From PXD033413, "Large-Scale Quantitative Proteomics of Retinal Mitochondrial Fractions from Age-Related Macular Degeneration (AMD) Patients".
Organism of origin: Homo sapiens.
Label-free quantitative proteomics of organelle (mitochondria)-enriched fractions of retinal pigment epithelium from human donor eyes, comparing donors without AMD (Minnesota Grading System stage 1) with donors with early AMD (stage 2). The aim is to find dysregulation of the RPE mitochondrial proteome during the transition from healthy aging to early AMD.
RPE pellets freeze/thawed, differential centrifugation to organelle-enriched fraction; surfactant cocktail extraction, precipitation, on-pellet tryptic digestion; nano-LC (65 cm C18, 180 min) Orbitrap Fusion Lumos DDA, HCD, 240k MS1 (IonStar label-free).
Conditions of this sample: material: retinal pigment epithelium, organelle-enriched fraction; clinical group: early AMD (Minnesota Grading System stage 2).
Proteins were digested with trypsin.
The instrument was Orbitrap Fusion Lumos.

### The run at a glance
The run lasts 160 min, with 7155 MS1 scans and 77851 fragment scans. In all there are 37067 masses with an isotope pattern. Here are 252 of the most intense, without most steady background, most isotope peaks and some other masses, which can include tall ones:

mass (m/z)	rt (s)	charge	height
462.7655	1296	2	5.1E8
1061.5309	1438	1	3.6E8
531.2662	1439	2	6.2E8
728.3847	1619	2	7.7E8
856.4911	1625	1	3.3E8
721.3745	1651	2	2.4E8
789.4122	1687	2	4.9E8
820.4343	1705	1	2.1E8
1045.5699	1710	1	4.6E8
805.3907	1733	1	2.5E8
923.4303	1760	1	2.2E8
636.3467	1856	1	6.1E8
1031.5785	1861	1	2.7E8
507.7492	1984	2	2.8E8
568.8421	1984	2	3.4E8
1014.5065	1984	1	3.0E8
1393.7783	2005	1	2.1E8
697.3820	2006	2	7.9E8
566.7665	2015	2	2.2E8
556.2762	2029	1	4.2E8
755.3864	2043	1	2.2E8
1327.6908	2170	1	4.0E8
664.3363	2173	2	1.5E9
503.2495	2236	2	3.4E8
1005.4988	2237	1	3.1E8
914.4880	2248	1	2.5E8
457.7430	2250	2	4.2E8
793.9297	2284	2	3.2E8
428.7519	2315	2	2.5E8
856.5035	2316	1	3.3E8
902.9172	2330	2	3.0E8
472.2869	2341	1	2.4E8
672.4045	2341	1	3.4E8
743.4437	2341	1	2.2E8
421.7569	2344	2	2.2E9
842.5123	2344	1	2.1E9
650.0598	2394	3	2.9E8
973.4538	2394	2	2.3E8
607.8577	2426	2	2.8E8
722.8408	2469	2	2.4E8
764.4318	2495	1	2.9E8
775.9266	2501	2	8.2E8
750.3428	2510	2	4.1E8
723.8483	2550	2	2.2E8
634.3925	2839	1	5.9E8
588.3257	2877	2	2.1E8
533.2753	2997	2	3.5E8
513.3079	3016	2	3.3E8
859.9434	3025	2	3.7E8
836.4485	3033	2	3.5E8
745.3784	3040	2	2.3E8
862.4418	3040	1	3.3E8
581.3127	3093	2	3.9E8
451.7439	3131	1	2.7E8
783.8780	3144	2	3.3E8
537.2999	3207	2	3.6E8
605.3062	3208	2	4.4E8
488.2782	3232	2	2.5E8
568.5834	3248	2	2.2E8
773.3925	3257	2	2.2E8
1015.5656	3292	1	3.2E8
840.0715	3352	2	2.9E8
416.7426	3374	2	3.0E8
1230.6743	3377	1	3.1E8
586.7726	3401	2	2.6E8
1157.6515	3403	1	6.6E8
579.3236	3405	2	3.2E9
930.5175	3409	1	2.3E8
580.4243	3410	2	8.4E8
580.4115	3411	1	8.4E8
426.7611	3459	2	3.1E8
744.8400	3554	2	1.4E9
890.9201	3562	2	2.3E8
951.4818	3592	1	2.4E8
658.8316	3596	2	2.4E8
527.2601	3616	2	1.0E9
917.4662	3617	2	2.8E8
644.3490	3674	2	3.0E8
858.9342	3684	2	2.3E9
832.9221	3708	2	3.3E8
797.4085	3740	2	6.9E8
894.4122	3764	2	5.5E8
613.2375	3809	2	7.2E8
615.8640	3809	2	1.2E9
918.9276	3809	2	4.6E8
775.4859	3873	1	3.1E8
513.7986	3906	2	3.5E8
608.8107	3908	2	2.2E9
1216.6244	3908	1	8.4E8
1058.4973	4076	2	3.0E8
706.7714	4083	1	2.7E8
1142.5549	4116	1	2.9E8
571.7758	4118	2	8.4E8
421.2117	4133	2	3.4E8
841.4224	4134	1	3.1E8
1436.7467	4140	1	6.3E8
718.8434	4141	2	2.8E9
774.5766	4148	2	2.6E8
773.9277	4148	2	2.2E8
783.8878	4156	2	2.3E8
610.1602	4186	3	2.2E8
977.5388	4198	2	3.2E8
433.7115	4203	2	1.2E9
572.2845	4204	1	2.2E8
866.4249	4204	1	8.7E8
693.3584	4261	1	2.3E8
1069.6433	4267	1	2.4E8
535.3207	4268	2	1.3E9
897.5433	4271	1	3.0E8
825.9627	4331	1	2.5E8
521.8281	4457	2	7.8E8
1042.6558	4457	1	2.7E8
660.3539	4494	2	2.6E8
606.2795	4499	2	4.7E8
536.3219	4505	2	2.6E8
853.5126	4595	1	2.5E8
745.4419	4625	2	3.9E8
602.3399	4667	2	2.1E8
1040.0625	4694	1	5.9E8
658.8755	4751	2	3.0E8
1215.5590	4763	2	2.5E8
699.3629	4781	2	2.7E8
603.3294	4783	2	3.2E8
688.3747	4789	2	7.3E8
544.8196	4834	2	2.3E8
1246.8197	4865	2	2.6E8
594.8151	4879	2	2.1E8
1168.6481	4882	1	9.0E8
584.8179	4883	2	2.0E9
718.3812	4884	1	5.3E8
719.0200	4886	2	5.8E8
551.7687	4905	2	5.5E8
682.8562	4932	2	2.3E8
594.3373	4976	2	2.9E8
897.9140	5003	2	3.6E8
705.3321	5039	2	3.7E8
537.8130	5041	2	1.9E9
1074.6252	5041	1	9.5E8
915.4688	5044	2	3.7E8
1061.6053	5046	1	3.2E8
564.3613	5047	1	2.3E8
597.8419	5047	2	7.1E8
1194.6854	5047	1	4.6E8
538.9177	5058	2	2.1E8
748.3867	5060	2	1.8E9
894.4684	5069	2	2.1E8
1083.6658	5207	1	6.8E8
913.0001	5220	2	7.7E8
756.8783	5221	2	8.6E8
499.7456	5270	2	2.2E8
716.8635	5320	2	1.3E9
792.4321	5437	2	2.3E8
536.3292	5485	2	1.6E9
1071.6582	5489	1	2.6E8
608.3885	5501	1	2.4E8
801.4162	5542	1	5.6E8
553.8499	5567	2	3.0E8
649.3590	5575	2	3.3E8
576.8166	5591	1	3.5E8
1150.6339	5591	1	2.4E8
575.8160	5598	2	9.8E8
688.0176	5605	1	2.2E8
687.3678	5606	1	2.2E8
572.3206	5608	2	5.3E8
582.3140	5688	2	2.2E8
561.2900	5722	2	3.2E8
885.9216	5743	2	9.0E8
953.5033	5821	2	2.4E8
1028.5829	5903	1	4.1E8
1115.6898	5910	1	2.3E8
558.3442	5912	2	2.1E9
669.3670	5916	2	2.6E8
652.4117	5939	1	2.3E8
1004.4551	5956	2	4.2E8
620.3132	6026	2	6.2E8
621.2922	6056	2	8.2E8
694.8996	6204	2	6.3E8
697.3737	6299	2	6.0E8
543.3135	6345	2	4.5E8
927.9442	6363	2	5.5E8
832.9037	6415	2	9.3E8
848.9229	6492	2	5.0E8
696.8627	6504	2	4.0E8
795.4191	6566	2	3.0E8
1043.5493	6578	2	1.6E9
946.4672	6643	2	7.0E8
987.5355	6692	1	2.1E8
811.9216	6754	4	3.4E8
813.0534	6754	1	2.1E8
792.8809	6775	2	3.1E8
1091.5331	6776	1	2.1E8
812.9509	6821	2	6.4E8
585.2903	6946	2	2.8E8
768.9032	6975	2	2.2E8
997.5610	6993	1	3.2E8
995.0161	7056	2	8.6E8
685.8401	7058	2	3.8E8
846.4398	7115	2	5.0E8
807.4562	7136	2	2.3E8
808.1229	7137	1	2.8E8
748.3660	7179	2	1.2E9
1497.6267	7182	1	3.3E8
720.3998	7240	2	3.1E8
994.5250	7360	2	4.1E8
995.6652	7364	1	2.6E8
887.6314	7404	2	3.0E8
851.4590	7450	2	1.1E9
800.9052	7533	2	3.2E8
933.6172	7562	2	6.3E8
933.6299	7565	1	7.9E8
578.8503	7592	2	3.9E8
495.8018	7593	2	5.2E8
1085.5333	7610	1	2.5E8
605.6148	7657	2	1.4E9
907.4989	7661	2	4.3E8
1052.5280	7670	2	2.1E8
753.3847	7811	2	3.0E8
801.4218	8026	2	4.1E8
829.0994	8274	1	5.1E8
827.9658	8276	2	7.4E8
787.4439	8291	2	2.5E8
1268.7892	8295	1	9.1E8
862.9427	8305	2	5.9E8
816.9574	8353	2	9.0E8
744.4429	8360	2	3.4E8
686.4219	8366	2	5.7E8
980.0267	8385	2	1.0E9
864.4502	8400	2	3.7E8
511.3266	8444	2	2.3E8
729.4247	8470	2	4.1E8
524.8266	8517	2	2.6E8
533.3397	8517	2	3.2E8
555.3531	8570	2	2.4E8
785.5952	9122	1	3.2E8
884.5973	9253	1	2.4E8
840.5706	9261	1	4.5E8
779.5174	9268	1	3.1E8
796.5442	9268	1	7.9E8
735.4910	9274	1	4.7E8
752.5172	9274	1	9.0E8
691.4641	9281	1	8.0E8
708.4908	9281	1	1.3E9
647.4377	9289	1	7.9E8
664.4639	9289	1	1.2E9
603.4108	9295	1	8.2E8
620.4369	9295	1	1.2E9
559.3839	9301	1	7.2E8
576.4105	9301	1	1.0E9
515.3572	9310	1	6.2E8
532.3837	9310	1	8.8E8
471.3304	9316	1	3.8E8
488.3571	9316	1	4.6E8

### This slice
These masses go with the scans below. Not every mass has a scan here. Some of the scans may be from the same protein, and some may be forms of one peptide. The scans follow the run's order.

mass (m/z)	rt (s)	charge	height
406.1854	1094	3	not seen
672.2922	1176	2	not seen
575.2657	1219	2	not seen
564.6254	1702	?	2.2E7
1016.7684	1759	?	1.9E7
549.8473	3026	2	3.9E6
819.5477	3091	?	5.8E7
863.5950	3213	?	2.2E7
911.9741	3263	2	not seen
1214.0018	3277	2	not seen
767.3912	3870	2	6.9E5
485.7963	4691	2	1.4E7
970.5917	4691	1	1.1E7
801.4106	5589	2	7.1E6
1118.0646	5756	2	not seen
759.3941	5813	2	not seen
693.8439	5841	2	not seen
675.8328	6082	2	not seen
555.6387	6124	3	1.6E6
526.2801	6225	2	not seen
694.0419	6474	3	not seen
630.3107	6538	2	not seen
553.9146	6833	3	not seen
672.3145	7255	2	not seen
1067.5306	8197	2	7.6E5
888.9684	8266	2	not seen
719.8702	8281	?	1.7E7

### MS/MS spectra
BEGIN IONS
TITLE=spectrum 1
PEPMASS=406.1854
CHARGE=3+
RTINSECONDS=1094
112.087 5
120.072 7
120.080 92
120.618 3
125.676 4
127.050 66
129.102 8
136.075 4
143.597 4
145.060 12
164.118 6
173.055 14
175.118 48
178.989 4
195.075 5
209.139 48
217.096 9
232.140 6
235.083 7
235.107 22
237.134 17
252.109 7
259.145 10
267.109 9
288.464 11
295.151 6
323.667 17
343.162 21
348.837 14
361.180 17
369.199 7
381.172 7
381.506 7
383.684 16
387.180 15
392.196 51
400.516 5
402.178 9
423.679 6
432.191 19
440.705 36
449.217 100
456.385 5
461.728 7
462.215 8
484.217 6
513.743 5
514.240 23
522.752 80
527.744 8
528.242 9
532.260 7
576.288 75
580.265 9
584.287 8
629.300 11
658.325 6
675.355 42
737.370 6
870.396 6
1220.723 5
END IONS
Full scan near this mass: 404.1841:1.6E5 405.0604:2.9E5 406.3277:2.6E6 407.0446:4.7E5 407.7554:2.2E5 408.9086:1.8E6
Best hit: GDFNHERGER (99%)
From: Sodium/potassium-transporting ATPase subunit beta-1 (ATP1B1, P05026)
Fragment annotation: 175.118 -> y1, 361.180 -> y3, 259.145 -> y4++, 323.667 -> y5++, 392.196 -> y6++, 449.217 -> y7++, 522.752 -> y8++, 348.837 -> y8+++, 580.265 -> y9++, 387.180 -> y9+++, 173.055 -> b2, 629.300 -> y5-NH3, 383.684 -> y6-NH3++, 440.705 -> y7-NH3++, 513.743 -> y8-H2O++, 514.240 -> y8-NH3++, 145.060 -> a2, 400.516 -> parent-NH3+++, 252.109 -> int(NH), 267.109 -> int(HE), 112.087 -> imm. R-NH3, 120.080 -> imm. F

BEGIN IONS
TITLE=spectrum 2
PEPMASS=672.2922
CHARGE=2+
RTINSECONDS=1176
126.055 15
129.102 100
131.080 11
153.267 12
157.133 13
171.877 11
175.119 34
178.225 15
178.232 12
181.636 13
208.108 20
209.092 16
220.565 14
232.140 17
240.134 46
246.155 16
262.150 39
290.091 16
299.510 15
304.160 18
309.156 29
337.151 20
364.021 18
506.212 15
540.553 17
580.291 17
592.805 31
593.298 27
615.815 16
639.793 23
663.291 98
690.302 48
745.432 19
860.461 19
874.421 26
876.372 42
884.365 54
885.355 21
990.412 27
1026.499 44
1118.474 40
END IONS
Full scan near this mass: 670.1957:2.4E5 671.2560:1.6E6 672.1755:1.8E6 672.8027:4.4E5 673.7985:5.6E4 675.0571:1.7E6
Best hit: QPGANGEGEEEAR (98%)
From: Rabankyrin-5 (ANKFY1, Q9P2R3)
Fragment annotation: 175.119 -> y1, 246.155 -> y2, 690.302 -> y6, 876.372 -> y8, 990.412 -> y9, 1118.474 -> y11, 208.108 -> b2-H2O, 209.092 -> b2-NH3, 337.151 -> b4-NH3, 663.291 -> parent-H2O++

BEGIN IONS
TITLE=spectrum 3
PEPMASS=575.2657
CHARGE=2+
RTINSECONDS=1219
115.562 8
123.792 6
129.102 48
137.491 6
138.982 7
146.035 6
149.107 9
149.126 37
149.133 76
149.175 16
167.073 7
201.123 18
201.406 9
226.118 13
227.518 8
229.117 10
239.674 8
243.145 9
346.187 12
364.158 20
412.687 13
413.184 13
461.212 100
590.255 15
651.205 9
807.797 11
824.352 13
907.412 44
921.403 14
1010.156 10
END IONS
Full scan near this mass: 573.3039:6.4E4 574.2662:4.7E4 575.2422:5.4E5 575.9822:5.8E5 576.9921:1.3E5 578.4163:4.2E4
Best hit: VEPPHEN[Deamidated]GNR (70%)
From: Serine/threonine-protein phosphatase 6 regulatory subunit 2 (PPP6R2, O75170), if the peptide is right
Fragment annotation: 346.187 -> y3, 461.212 -> y4, 590.255 -> y5, 364.158 -> y6++, 824.352 -> y7, 412.687 -> y7++, 921.403 -> y8, 229.117 -> b2, 201.123 -> a2, 413.184 -> y7++ M+1

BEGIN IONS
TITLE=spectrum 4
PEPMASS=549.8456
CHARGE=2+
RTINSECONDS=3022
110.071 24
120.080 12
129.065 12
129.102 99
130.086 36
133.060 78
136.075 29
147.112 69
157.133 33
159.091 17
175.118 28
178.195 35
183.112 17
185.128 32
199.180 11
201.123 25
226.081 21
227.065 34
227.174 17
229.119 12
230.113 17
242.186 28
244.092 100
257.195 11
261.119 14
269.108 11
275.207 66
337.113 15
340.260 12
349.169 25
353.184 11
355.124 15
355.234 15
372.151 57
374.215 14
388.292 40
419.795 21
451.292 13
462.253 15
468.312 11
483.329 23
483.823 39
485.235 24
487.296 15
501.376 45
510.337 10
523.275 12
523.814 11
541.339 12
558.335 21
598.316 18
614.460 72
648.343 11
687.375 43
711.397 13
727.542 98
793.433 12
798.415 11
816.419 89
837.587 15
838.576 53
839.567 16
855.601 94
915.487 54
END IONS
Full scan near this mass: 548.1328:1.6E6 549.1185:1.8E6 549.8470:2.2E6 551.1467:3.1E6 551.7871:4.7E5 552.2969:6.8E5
Best hit: DQQLLLLKK (99%)
From: Acyl-CoA:lysophosphatidylglycerol acyltransferase 1 (LPGAT1, Q92604)
Fragment annotation: 147.112 -> y1, 275.207 -> y2, 388.292 -> y3, 501.376 -> y4, 614.460 -> y5, 727.542 -> y6, 855.601 -> y7, 244.092 -> b2, 372.151 -> b3, 485.235 -> b4, 598.316 -> b5, 711.397 -> b6, 129.102 -> y1-H2O, 130.086 -> y1-NH3, 257.195 -> y2-H2O, 838.576 -> y7-NH3, 419.795 -> y7-NH3++, 483.823 -> y8-NH3++, 226.081 -> b2-H2O, 227.065 -> b2-NH3, 355.124 -> b3-NH3, 541.339 -> parent-NH3++, 199.180 -> int(LL-CO), 227.174 -> int(LL), 242.186 -> int(LK), 340.260 -> int(LLL), 355.234 -> int(QLL)

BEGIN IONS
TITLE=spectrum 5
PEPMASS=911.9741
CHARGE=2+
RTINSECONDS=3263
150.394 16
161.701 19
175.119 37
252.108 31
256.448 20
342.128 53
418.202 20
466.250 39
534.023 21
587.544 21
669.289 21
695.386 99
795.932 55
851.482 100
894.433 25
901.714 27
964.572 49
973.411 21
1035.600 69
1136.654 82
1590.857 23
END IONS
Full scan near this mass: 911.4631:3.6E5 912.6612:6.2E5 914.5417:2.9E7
Best hit: MTPEDLTAIGVTKPGHR (99%)
From: Caskin-1 (CASKIN1, Q8WXD9) (or a close relative)
Fragment annotation: 175.119 -> y1, 466.250 -> y4, 695.386 -> y6, 851.482 -> y8, 964.572 -> y9, 1035.600 -> y10, 1136.654 -> y11, 1590.857 -> y15, 795.932 -> y15++, 669.289 -> b6-H2O, 342.128 -> int(PED)

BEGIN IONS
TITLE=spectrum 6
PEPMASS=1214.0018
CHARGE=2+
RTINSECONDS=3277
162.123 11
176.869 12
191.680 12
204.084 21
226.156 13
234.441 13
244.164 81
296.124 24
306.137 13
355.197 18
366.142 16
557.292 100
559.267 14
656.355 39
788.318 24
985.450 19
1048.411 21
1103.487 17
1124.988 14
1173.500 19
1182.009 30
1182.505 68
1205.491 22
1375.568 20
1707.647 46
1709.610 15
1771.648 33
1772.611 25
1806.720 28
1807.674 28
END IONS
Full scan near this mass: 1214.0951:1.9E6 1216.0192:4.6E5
Best hit: DSAQRDDM[Oxidation]IFEDC[Carbamidomethyl]GDVPSEPK (90%)
From: Sodium/potassium-transporting ATPase subunit beta-1 (ATP1B1, P05026)
Fragment annotation: 244.164 -> y2, 557.292 -> y5, 656.355 -> y6, 788.318 -> b7, 1771.648 -> b15, 226.156 -> y2-H2O, 355.197 -> y3-H2O, 1375.568 -> b12-CH4SO, 1707.647 -> b15-CH4SO, 1806.720 -> b16-CH4SO, 1182.009 -> parent-CH4SO++, 1205.491 -> parent-NH3++, 1182.505 -> parent-CH4SO++ M+1

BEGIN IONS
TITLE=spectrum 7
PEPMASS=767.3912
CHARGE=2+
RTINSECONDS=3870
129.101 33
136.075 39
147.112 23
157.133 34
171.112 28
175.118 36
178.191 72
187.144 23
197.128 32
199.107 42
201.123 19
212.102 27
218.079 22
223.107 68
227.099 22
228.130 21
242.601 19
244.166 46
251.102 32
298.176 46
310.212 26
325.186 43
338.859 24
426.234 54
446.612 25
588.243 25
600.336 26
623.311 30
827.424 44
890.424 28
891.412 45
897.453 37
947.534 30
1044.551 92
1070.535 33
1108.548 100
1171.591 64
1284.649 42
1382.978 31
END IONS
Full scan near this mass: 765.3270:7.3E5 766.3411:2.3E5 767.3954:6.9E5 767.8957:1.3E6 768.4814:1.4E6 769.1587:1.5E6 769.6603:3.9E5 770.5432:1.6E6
Best hit: TPVQPNPIVYM[Oxidation]MK (55%); alternatively TPVQPNPIVYMM[Oxidation]K (45%)
Too few site-determining ions to place the modification firmly.
From: NADH dehydrogenase [ubiquinone] 1 beta subcomplex subunit 10 (NDUFB10, O96000)
Fragment annotation (first sequence): 147.112 -> y1, 588.243 -> y4, 897.453 -> y7, 1108.548 -> y9, 199.107 -> b2, 298.176 -> b3, 426.234 -> b4, 129.101 -> y1-H2O, 1044.551 -> y9-CH4SO, 171.112 -> a2, 310.212 -> int(PIV), 325.186 -> int(PVQ), 136.075 -> imm. Y

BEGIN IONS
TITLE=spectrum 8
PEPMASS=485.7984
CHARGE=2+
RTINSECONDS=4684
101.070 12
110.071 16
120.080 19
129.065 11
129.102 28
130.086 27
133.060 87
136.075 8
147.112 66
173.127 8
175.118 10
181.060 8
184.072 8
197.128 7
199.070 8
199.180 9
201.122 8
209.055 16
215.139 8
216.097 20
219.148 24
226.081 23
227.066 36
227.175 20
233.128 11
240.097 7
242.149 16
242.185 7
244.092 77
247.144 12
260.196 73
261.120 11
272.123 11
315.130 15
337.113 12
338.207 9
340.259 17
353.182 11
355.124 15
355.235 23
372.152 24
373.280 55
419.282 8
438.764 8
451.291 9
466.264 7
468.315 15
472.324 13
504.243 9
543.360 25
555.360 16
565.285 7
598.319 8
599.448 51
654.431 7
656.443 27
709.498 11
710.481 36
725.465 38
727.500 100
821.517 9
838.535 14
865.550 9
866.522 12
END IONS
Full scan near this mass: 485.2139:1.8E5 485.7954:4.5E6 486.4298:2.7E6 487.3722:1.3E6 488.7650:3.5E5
Compared with scan 4, this peptide measures about 128.09 Da lighter. The peaks in common include that scan's b2, b3, b5 and y1. Shifted by that mass: scan 4's y3 to 260.196 (y2 here), y4 to 373.280 (y3 here), y6 to 599.448 (y5 here), y7 to 727.500 (y6 here).
Best hit: DQQLLLLK (99%)
From: Acyl-CoA:lysophosphatidylglycerol acyltransferase 1 (LPGAT1, Q92604)
Fragment annotation: 147.112 -> y1, 260.196 -> y2, 373.280 -> y3, 599.448 -> y5, 727.500 -> y6, 244.092 -> b2, 372.152 -> b3, 598.319 -> b5, 129.102 -> y1-H2O, 130.086 -> y1-NH3, 242.185 -> y2-H2O, 710.481 -> y6-NH3, 838.535 -> y7-NH3, 226.081 -> b2-H2O, 227.066 -> b2-NH3, 355.124 -> b3-NH3, 216.097 -> a2, 199.180 -> int(LL-CO), 227.175 -> int(LL), 242.149 -> int(QL), 340.259 -> int(LLL), 355.235 -> int(QLL), 468.315 -> int(QLLL), 101.070 -> imm. Q
Probable co-eluting peptide: NEALAALLR [z=2] - 175.118 -> y1, 315.130 -> b3, 472.324 -> y4, 543.360 -> y5, 656.443 -> y6

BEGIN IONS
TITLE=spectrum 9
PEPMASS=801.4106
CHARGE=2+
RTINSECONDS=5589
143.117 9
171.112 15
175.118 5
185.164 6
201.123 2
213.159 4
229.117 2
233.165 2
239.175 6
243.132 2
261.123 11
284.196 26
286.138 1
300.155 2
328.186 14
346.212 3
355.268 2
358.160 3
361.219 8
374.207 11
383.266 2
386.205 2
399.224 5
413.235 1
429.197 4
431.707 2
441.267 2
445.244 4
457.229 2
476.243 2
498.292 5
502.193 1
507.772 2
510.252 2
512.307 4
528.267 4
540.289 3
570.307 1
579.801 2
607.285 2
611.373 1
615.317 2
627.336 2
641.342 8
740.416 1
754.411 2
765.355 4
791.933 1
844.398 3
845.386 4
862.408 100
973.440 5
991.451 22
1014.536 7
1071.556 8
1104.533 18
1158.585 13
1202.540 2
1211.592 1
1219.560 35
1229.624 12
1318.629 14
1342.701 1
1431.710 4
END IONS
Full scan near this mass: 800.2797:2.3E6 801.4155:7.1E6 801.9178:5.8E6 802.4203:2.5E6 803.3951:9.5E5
Best hit: AVLVDLEPGTMDSVR (99%)
From: Tubulin beta-4B chain (TUBB4B, P68371) (or a close relative)
Fragment annotation: 175.118 -> y1, 361.219 -> y3, 476.243 -> y4, 607.285 -> y5, 765.355 -> y7, 862.408 -> y8, 431.707 -> y8++, 991.451 -> y9, 1104.533 -> y10, 1219.560 -> y11, 1318.629 -> y12, 1431.710 -> y13, 171.112 -> b2, 284.196 -> b3, 383.266 -> b4, 498.292 -> b5, 611.373 -> b6, 740.416 -> b7, 844.398 -> y8-H2O, 845.386 -> y8-NH3, 973.440 -> y9-H2O, 1202.540 -> y11-NH3, 143.117 -> a2, 355.268 -> a4, 185.164 -> int(VL-CO), 201.123 -> int(DL-CO), 213.159 -> int(VL), 229.117 -> int(DL), 243.132 -> int(LE), 328.186 -> int(LVD), 358.160 -> int(DLE), 441.267 -> int(LVDL), 457.229 -> int(VDLE), 502.193 -> int(PGTMD)

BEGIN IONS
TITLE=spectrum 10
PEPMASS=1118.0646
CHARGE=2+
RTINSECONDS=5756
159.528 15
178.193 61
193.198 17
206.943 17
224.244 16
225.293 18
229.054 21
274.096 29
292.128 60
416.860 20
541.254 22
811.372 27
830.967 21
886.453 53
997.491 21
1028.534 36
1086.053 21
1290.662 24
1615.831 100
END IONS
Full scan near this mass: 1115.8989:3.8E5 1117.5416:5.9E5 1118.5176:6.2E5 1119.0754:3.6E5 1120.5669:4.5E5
Best hit: YQISQPEVYVAAPGESLEVR (90%)
From: Fibroblast growth factor receptor 2 (FGFR2, P21802)
Fragment annotation: 886.453 -> y8, 1028.534 -> y10, 1290.662 -> y12, 1615.831 -> y15, 292.128 -> b2

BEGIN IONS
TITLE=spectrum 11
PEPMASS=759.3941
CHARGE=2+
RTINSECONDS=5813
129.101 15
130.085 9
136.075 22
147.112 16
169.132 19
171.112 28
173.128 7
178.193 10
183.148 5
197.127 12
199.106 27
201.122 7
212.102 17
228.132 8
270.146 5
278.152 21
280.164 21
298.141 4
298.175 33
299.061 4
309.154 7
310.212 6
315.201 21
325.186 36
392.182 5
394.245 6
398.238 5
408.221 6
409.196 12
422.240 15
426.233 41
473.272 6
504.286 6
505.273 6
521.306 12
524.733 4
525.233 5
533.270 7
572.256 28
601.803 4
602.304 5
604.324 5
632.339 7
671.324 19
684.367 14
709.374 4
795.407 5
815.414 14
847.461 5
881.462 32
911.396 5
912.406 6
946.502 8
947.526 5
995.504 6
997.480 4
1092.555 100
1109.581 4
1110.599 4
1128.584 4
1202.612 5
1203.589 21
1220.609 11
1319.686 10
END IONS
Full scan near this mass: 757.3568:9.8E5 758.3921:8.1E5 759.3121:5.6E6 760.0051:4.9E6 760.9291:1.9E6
Best hit: TPVQPNPIVYMMK (99%)
From: NADH dehydrogenase [ubiquinone] 1 beta subcomplex subunit 10 (NDUFB10, O96000)
Fragment annotation: 147.112 -> y1, 278.152 -> y2, 409.196 -> y3, 572.256 -> y4, 671.324 -> y5, 881.462 -> y7, 995.504 -> y8, 1092.555 -> y9, 1220.609 -> y10, 1319.686 -> y11, 199.106 -> b2, 298.175 -> b3, 426.233 -> b4, 847.461 -> b8, 1109.581 -> b10, 129.101 -> y1-H2O, 130.085 -> y1-NH3, 1203.589 -> y10-NH3, 602.304 -> y10-NH3++, 280.164 -> b3-H2O, 408.221 -> b4-H2O, 505.273 -> b5-H2O, 171.112 -> a2, 398.238 -> a4, 169.132 -> int(PV-CO), 197.127 -> int(PV), 212.102 -> int(PN), 228.132 -> int(VQ), 309.154 -> int(PNP), 310.212 -> int(PIV), 325.186 -> int(PVQ), 422.240 -> int(PVQP), 473.272 -> int(PIVY), 521.306 -> int(PNPIV), 684.367 -> int(PNPIVY), 136.075 -> imm. Y

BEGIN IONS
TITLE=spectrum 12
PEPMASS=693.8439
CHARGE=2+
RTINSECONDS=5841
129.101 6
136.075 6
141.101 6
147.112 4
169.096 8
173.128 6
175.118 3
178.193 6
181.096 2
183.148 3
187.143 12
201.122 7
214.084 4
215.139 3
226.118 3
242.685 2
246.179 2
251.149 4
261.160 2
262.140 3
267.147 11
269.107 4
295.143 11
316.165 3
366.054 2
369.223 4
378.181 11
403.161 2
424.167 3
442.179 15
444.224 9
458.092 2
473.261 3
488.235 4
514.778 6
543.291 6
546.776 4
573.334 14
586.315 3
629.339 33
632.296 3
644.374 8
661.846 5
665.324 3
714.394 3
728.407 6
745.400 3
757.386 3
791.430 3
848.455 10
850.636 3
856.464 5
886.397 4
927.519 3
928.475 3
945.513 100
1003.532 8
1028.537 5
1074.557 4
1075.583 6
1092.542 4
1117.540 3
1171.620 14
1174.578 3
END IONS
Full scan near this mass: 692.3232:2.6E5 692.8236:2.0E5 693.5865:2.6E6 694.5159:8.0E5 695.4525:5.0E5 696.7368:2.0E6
Best hit: FFM[Oxidation]PGFAPLTSR (99%)
From: Tubulin beta-4B chain (TUBB4B, P68371) (or a close relative)
Fragment annotation: 175.118 -> y1, 573.334 -> y5, 644.374 -> y6, 791.430 -> y7, 848.455 -> y8, 945.513 -> y9, 473.261 -> y9++, 1092.542 -> y10, 546.776 -> y10++, 295.143 -> b2, 442.179 -> b3, 928.475 -> y9-NH3, 514.778 -> y10-CH4SO++, 378.181 -> b3-CH4SO, 424.167 -> b3-H2O, 267.147 -> a2, 661.846 -> parent-CH4SO++, 141.101 -> int(AP-CO), 169.096 -> int(AP), 187.143 -> int(LT-CO), 215.139 -> int(LT), 316.165 -> int(FAP)

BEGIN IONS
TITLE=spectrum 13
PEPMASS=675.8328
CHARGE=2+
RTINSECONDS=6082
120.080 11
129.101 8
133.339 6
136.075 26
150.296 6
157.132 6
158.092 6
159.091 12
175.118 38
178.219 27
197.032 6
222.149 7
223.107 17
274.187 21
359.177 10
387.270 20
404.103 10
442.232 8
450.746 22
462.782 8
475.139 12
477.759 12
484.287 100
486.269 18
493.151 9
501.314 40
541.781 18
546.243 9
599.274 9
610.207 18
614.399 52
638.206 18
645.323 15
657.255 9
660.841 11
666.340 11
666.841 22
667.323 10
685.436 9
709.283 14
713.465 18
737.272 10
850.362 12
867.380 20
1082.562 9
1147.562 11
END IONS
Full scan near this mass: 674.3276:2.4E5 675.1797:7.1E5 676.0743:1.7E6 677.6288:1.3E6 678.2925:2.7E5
Best hit: SYEAYVLNIVR, carrying an aluminium ion in place of three protons (+23.958 Da) at an undetermined site (90%)
From: Sodium/potassium-transporting ATPase subunit beta-1 (ATP1B1, P05026)
Fragment annotation: 175.118 -> y1, 274.187 -> y2, 387.270 -> y3, 501.314 -> y4, 614.399 -> y5, 713.465 -> y6, 404.103 -> b3, 475.139 -> b4, 638.206 -> b5, 737.272 -> b6, 850.362 -> b7, 158.092 -> y1-NH3, 484.287 -> y4-NH3, 1082.562 -> y9-H2O, 541.781 -> y9-H2O++, 223.107 -> a2, 610.207 -> a5, 667.323 -> parent-NH3++, 136.075 -> imm. Y

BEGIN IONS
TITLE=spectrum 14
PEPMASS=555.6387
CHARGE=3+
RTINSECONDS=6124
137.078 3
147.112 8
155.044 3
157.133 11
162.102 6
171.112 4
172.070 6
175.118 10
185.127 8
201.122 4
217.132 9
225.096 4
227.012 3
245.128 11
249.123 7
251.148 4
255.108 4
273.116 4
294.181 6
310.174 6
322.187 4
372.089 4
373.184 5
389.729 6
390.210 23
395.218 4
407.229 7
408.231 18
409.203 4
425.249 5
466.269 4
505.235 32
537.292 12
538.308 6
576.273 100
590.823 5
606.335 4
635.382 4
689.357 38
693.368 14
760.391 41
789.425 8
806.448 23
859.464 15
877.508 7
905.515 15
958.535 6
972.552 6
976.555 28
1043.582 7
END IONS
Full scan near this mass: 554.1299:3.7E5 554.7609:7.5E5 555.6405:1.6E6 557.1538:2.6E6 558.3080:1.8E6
Best hit: GNTVLHALVAIADNTR (99%)
From: Transient receptor potential cation channel subfamily V member 4 (TRPV4, Q9HBA0)
Fragment annotation: 175.118 -> y1, 390.210 -> y3, 505.235 -> y4, 576.273 -> y5, 689.357 -> y6, 760.391 -> y7, 859.464 -> y8, 972.552 -> y9, 1043.582 -> y10, 590.823 -> y11++, 172.070 -> b2, 273.116 -> b3, 693.368 -> b7, 806.448 -> b8, 905.515 -> b9, 976.555 -> b10, 373.184 -> y3-NH3, 155.044 -> b2-NH3, 255.108 -> b3-H2O, 789.425 -> b8-NH3, 395.218 -> b8-NH3++, 958.535 -> b10-H2O, 245.128 -> a3, 157.133 -> int(AL-CO), 171.112 -> int(VA), 185.127 -> int(AL), 201.122 -> int(TV), 251.148 -> int(LH), 322.187 -> int(LHA)

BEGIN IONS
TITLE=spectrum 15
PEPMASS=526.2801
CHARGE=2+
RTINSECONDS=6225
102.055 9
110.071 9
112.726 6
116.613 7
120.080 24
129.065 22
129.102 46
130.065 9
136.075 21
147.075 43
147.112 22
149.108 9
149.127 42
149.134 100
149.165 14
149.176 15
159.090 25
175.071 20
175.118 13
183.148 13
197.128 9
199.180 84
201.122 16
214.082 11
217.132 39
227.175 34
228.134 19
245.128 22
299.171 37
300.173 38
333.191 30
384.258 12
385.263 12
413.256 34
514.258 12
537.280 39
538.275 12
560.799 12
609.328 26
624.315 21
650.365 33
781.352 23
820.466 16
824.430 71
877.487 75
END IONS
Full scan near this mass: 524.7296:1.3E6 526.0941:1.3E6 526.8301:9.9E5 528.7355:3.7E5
Best hit: SSGGLLGFWK (99%)
From: Pleckstrin homology domain-containing family O member 2 (PLEKHO2, Q8TD55)
Fragment annotation: 147.112 -> y1, 333.191 -> y2, 537.280 -> y4, 650.365 -> y5, 820.466 -> y7, 877.487 -> y8, 175.071 -> b2, 129.102 -> y1-H2O, 214.082 -> b3-H2O, 147.075 -> a2, 228.134 -> int(GGL), 120.080 -> imm. F, 159.090 -> imm. W

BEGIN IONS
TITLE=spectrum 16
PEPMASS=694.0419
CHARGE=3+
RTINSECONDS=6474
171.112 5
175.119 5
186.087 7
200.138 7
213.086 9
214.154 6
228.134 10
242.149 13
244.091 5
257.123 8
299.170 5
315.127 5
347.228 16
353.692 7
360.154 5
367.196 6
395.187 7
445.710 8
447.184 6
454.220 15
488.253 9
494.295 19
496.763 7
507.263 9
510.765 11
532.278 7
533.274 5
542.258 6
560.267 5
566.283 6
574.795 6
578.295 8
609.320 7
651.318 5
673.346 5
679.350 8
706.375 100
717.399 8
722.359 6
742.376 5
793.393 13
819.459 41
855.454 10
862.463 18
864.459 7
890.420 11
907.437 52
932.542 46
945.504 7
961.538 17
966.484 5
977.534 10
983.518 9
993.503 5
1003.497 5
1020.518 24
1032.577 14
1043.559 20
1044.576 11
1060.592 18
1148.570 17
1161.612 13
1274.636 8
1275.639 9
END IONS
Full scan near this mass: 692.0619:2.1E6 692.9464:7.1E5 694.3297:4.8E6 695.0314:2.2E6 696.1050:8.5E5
Best hit: ANALHATNNLQIIPDFSLK (99%)
From: Rabankyrin-5 (ANKFY1, Q9P2R3)
Fragment annotation: 347.228 -> y3, 494.295 -> y4, 609.320 -> y5, 706.375 -> y6, 353.692 -> y6++, 819.459 -> y7, 932.542 -> y8, 1060.592 -> y9, 186.087 -> b2, 257.123 -> b3, 507.263 -> b5, 578.295 -> b6, 679.350 -> b7, 793.393 -> b8, 907.437 -> b9, 454.220 -> b9++, 1020.518 -> b10, 510.765 -> b10++, 1148.570 -> b11, 574.795 -> b11++, 1043.559 -> y9-NH3, 890.420 -> b9-NH3, 445.710 -> b9-NH3++, 1003.497 -> b10-NH3, 566.283 -> b11-NH3++, 213.086 -> int(PD), 214.154 -> int(LQ-CO), 242.149 -> int(LQ), 299.170 -> int(NAL), 360.154 -> int(PDF), 447.184 -> int(PDFS), 560.267 -> int(PDFSL)
Probable co-eluting peptide: INEAVEC[Carbamidomethyl]LLSLK [z=2] - 228.134 -> b2, 862.463 -> y7, 961.538 -> y8, 1032.577 -> y9, 1161.612 -> y10

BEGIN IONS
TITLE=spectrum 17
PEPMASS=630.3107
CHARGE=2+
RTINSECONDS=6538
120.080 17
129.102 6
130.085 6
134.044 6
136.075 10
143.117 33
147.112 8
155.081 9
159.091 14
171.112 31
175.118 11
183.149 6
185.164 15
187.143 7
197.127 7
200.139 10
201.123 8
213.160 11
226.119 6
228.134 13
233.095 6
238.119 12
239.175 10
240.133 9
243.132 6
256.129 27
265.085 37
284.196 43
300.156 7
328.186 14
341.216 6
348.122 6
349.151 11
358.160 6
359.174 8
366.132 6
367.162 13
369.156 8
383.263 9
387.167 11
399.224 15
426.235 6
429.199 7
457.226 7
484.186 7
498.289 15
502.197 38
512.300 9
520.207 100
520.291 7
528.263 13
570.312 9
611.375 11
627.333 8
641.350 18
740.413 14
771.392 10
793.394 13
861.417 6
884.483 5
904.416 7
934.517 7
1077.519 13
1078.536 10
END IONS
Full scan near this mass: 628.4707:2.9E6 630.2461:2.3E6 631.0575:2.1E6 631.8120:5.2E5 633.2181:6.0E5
Compared with scan 9, this peptide measures about 342.20 Da lighter. Recurring here: that scan's b2, b3, b4, b5, b6 and b7. Shifted by that mass: that scan's y4 to 134.044 (y1 here), y5 to 265.085 (y2 here), y8 to 520.207 (y5 here).
Best hit: AVLVDLEPGTMD (99%)
From: Tubulin beta-4B chain (TUBB4B, P68371) (or a close relative)
Fragment annotation: 134.044 -> y1, 265.085 -> y2, 366.132 -> y3, 520.207 -> y5, 171.112 -> b2, 284.196 -> b3, 383.263 -> b4, 498.289 -> b5, 611.375 -> b6, 740.413 -> b7, 348.122 -> y3-H2O, 502.197 -> y5-H2O, 143.117 -> a2, 155.081 -> int(PG), 185.164 -> int(VL-CO), 213.160 -> int(VL), 233.095 -> int(TM), 238.119 -> int(PGT-H2O), 243.132 -> int(LE), 256.129 -> int(PGT), 328.186 -> int(LVD), 358.160 -> int(DLE), 387.167 -> int(PGTM), 457.226 -> int(VDLE)

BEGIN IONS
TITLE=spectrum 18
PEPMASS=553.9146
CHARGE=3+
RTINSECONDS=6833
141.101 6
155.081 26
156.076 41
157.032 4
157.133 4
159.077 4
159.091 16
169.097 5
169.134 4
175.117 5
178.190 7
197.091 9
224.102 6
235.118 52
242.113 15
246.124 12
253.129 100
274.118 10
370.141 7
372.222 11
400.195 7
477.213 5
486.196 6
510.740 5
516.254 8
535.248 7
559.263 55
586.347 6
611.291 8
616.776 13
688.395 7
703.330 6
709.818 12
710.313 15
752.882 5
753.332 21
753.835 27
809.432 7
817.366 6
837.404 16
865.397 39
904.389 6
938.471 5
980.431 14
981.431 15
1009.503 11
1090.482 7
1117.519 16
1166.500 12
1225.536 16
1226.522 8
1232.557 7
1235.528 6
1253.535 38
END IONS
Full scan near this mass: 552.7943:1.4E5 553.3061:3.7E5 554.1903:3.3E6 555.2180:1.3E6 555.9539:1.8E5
Best hit: GPSWDPFRDWYPH (99%)
From: Heat shock protein beta-1 (HSPB1, P04792)
Fragment annotation: 156.076 -> y1, 253.129 -> y2, 510.740 -> y7++, 1117.519 -> y8, 559.263 -> y8++, 1232.557 -> y9, 616.776 -> y9++, 709.818 -> y10++, 753.332 -> y11++, 155.081 -> b2, 242.113 -> b3, 235.118 -> y2-H2O, 224.102 -> b3-H2O, 246.124 -> int(SW-CO), 274.118 -> int(SW), 486.196 -> int(PSWD), 516.254 -> int(DPFR), 865.397 -> int(PFRDWY), 159.091 -> imm. W, 710.313 -> y10++ M+1, 753.835 -> y11++ M+1

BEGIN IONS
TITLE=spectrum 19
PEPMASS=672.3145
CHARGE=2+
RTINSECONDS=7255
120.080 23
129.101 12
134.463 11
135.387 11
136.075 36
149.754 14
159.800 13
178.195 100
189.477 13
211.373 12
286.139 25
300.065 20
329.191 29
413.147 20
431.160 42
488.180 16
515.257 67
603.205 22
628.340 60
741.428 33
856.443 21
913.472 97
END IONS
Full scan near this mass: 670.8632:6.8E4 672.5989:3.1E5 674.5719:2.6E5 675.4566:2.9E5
Best hit: C[Pyro-carbamidomethyl]SSLGDLLGEGPR (70%)
From: Pleckstrin homology domain-containing family O member 2 (PLEKHO2, Q8TD55), if the peptide is right
Fragment annotation: 329.191 -> y3, 515.257 -> y5, 628.340 -> y6, 741.428 -> y7, 856.443 -> y8, 913.472 -> y9, 431.160 -> b4, 488.180 -> b5, 603.205 -> b6, 300.065 -> b3-H2O, 413.147 -> b4-H2O, 286.139 -> int(LGD)

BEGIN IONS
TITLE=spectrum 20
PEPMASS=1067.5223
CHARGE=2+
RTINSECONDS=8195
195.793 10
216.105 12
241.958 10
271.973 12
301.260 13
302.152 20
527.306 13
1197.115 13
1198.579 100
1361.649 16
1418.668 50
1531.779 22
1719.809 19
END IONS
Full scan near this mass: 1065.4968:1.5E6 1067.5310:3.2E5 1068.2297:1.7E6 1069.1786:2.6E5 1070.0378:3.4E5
Best hit: MLGIGMLGYPGFQATTYASR (90%)
From: RNA-binding protein Musashi homolog 1 (MSI1, O43347)
Fragment annotation: 1198.579 -> y11, 1361.649 -> y12, 1418.668 -> y13, 1719.809 -> y16, 302.152 -> b3

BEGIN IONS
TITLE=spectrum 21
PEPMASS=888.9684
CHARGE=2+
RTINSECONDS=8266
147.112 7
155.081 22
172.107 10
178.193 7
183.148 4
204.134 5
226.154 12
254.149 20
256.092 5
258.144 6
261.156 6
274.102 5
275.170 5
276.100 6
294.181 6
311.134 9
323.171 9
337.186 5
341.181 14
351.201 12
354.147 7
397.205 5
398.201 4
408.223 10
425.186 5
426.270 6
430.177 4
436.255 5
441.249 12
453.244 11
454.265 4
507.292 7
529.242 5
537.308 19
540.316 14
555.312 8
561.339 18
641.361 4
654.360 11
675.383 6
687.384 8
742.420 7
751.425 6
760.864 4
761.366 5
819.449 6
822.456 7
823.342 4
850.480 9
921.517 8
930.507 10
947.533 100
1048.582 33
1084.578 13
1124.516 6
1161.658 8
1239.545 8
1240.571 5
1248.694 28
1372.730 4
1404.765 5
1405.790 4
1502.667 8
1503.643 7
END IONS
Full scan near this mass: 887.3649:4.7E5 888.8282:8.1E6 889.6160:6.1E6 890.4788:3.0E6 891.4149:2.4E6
Best hit: SGMPGVSLTPPVFVFNK (99%)
From: Transmembrane and coiled-coil domain protein 3 (TMCC3, Q9ULS5)
Fragment annotation: 147.112 -> y1, 261.156 -> y2, 408.223 -> y3, 507.292 -> y4, 654.360 -> y5, 850.480 -> y7, 947.533 -> y8, 1048.582 -> y9, 1161.658 -> y10, 1248.694 -> y11, 751.425 -> y14++, 276.100 -> b3, 430.177 -> b5, 529.242 -> b6, 930.507 -> y8-NH3, 742.420 -> y14-H2O++, 155.081 -> int(PG), 254.149 -> int(PGV), 294.181 -> int(PPV), 341.181 -> int(PGVS), 441.249 -> int(PPVF), 454.265 -> int(PGVSL), 540.316 -> int(PPVFV), 555.312 -> int(PGVSLT), 687.384 -> int(PPVFVF)
Probable co-eluting peptide: ESGMSSLYVFNPIFGK [z=2] - 204.134 -> y2, 274.102 -> b3, 351.201 -> y3, 561.339 -> y5, 675.383 -> y6, 921.517 -> y8, 1084.578 -> y9

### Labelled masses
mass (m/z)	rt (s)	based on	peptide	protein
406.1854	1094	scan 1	GDFNHERGER	ATP1B1
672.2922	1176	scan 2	QPGANGEGEEEAR	ANKFY1
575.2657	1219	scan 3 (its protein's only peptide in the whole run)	VEPPHEN[Deamidated]GNR (uncertain)	PPP6R2, if the peptide is right (rests on one peptide)
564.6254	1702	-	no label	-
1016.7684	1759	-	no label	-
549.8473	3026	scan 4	DQQLLLLKK	LPGAT1
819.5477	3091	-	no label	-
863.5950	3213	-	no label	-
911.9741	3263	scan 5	MTPEDLTAIGVTKPGHR	CASKIN1 (or a close relative)
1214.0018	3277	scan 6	DSAQRDDM[Oxidation]IFEDC[Carbamidomethyl]GDVPSEPK	ATP1B1
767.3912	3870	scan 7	TPVQPNPIVYM[Oxidation]MK (site uncertain)	NDUFB10
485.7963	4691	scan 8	DQQLLLLK	LPGAT1
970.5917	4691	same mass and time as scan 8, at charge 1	DQQLLLLK	LPGAT1
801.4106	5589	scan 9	AVLVDLEPGTMDSVR	TUBB4B (or a close relative)
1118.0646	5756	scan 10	YQISQPEVYVAAPGESLEVR	FGFR2
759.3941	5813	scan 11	TPVQPNPIVYMMK	NDUFB10
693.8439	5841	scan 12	FFM[Oxidation]PGFAPLTSR	TUBB4B (or a close relative)
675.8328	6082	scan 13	SYEAYVLNIVR with an aluminium ion in place of three protons (+23.958 Da); the site is not settled	ATP1B1
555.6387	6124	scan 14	GNTVLHALVAIADNTR	TRPV4
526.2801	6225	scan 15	SSGGLLGFWK	PLEKHO2
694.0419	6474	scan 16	ANALHATNNLQIIPDFSLK	ANKFY1
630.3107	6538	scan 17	AVLVDLEPGTMD	TUBB4B (or a close relative)
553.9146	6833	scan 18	GPSWDPFRDWYPH	HSPB1
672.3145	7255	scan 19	C[Pyro-carbamidomethyl]SSLGDLLGEGPR (uncertain)	PLEKHO2, if the peptide is right
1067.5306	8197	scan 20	MLGIGMLGYPGFQATTYASR	MSI1
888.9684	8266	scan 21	SGMPGVSLTPPVFVFNK	TMCC3
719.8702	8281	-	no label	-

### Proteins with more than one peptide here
- Scans 1, 6 and 13: 3 peptides of Sodium/potassium-transporting ATPase subunit beta-1 (ATP1B1, P05026). These scans cover residues 97-107, 114-134 and 137-146 of its 303 residues.
- Scans 2 and 16: 2 peptides of Rabankyrin-5 (ANKFY1, Q9P2R3). These scans cover residues 567-585 and 756-768 of its 1169 residues.
- Scans 4 and 8: 2 peptides of Acyl-CoA:lysophosphatidylglycerol acyltransferase 1 (LPGAT1, Q92604). These scans cover residues 157-165 of its 370 residues.
- Scans 9, 12 and 17: 3 peptides of Tubulin beta-4B chain (TUBB4B, P68371). These scans cover residues 63-77 and 265-276 of its 445 residues. Each could also come from a close relative.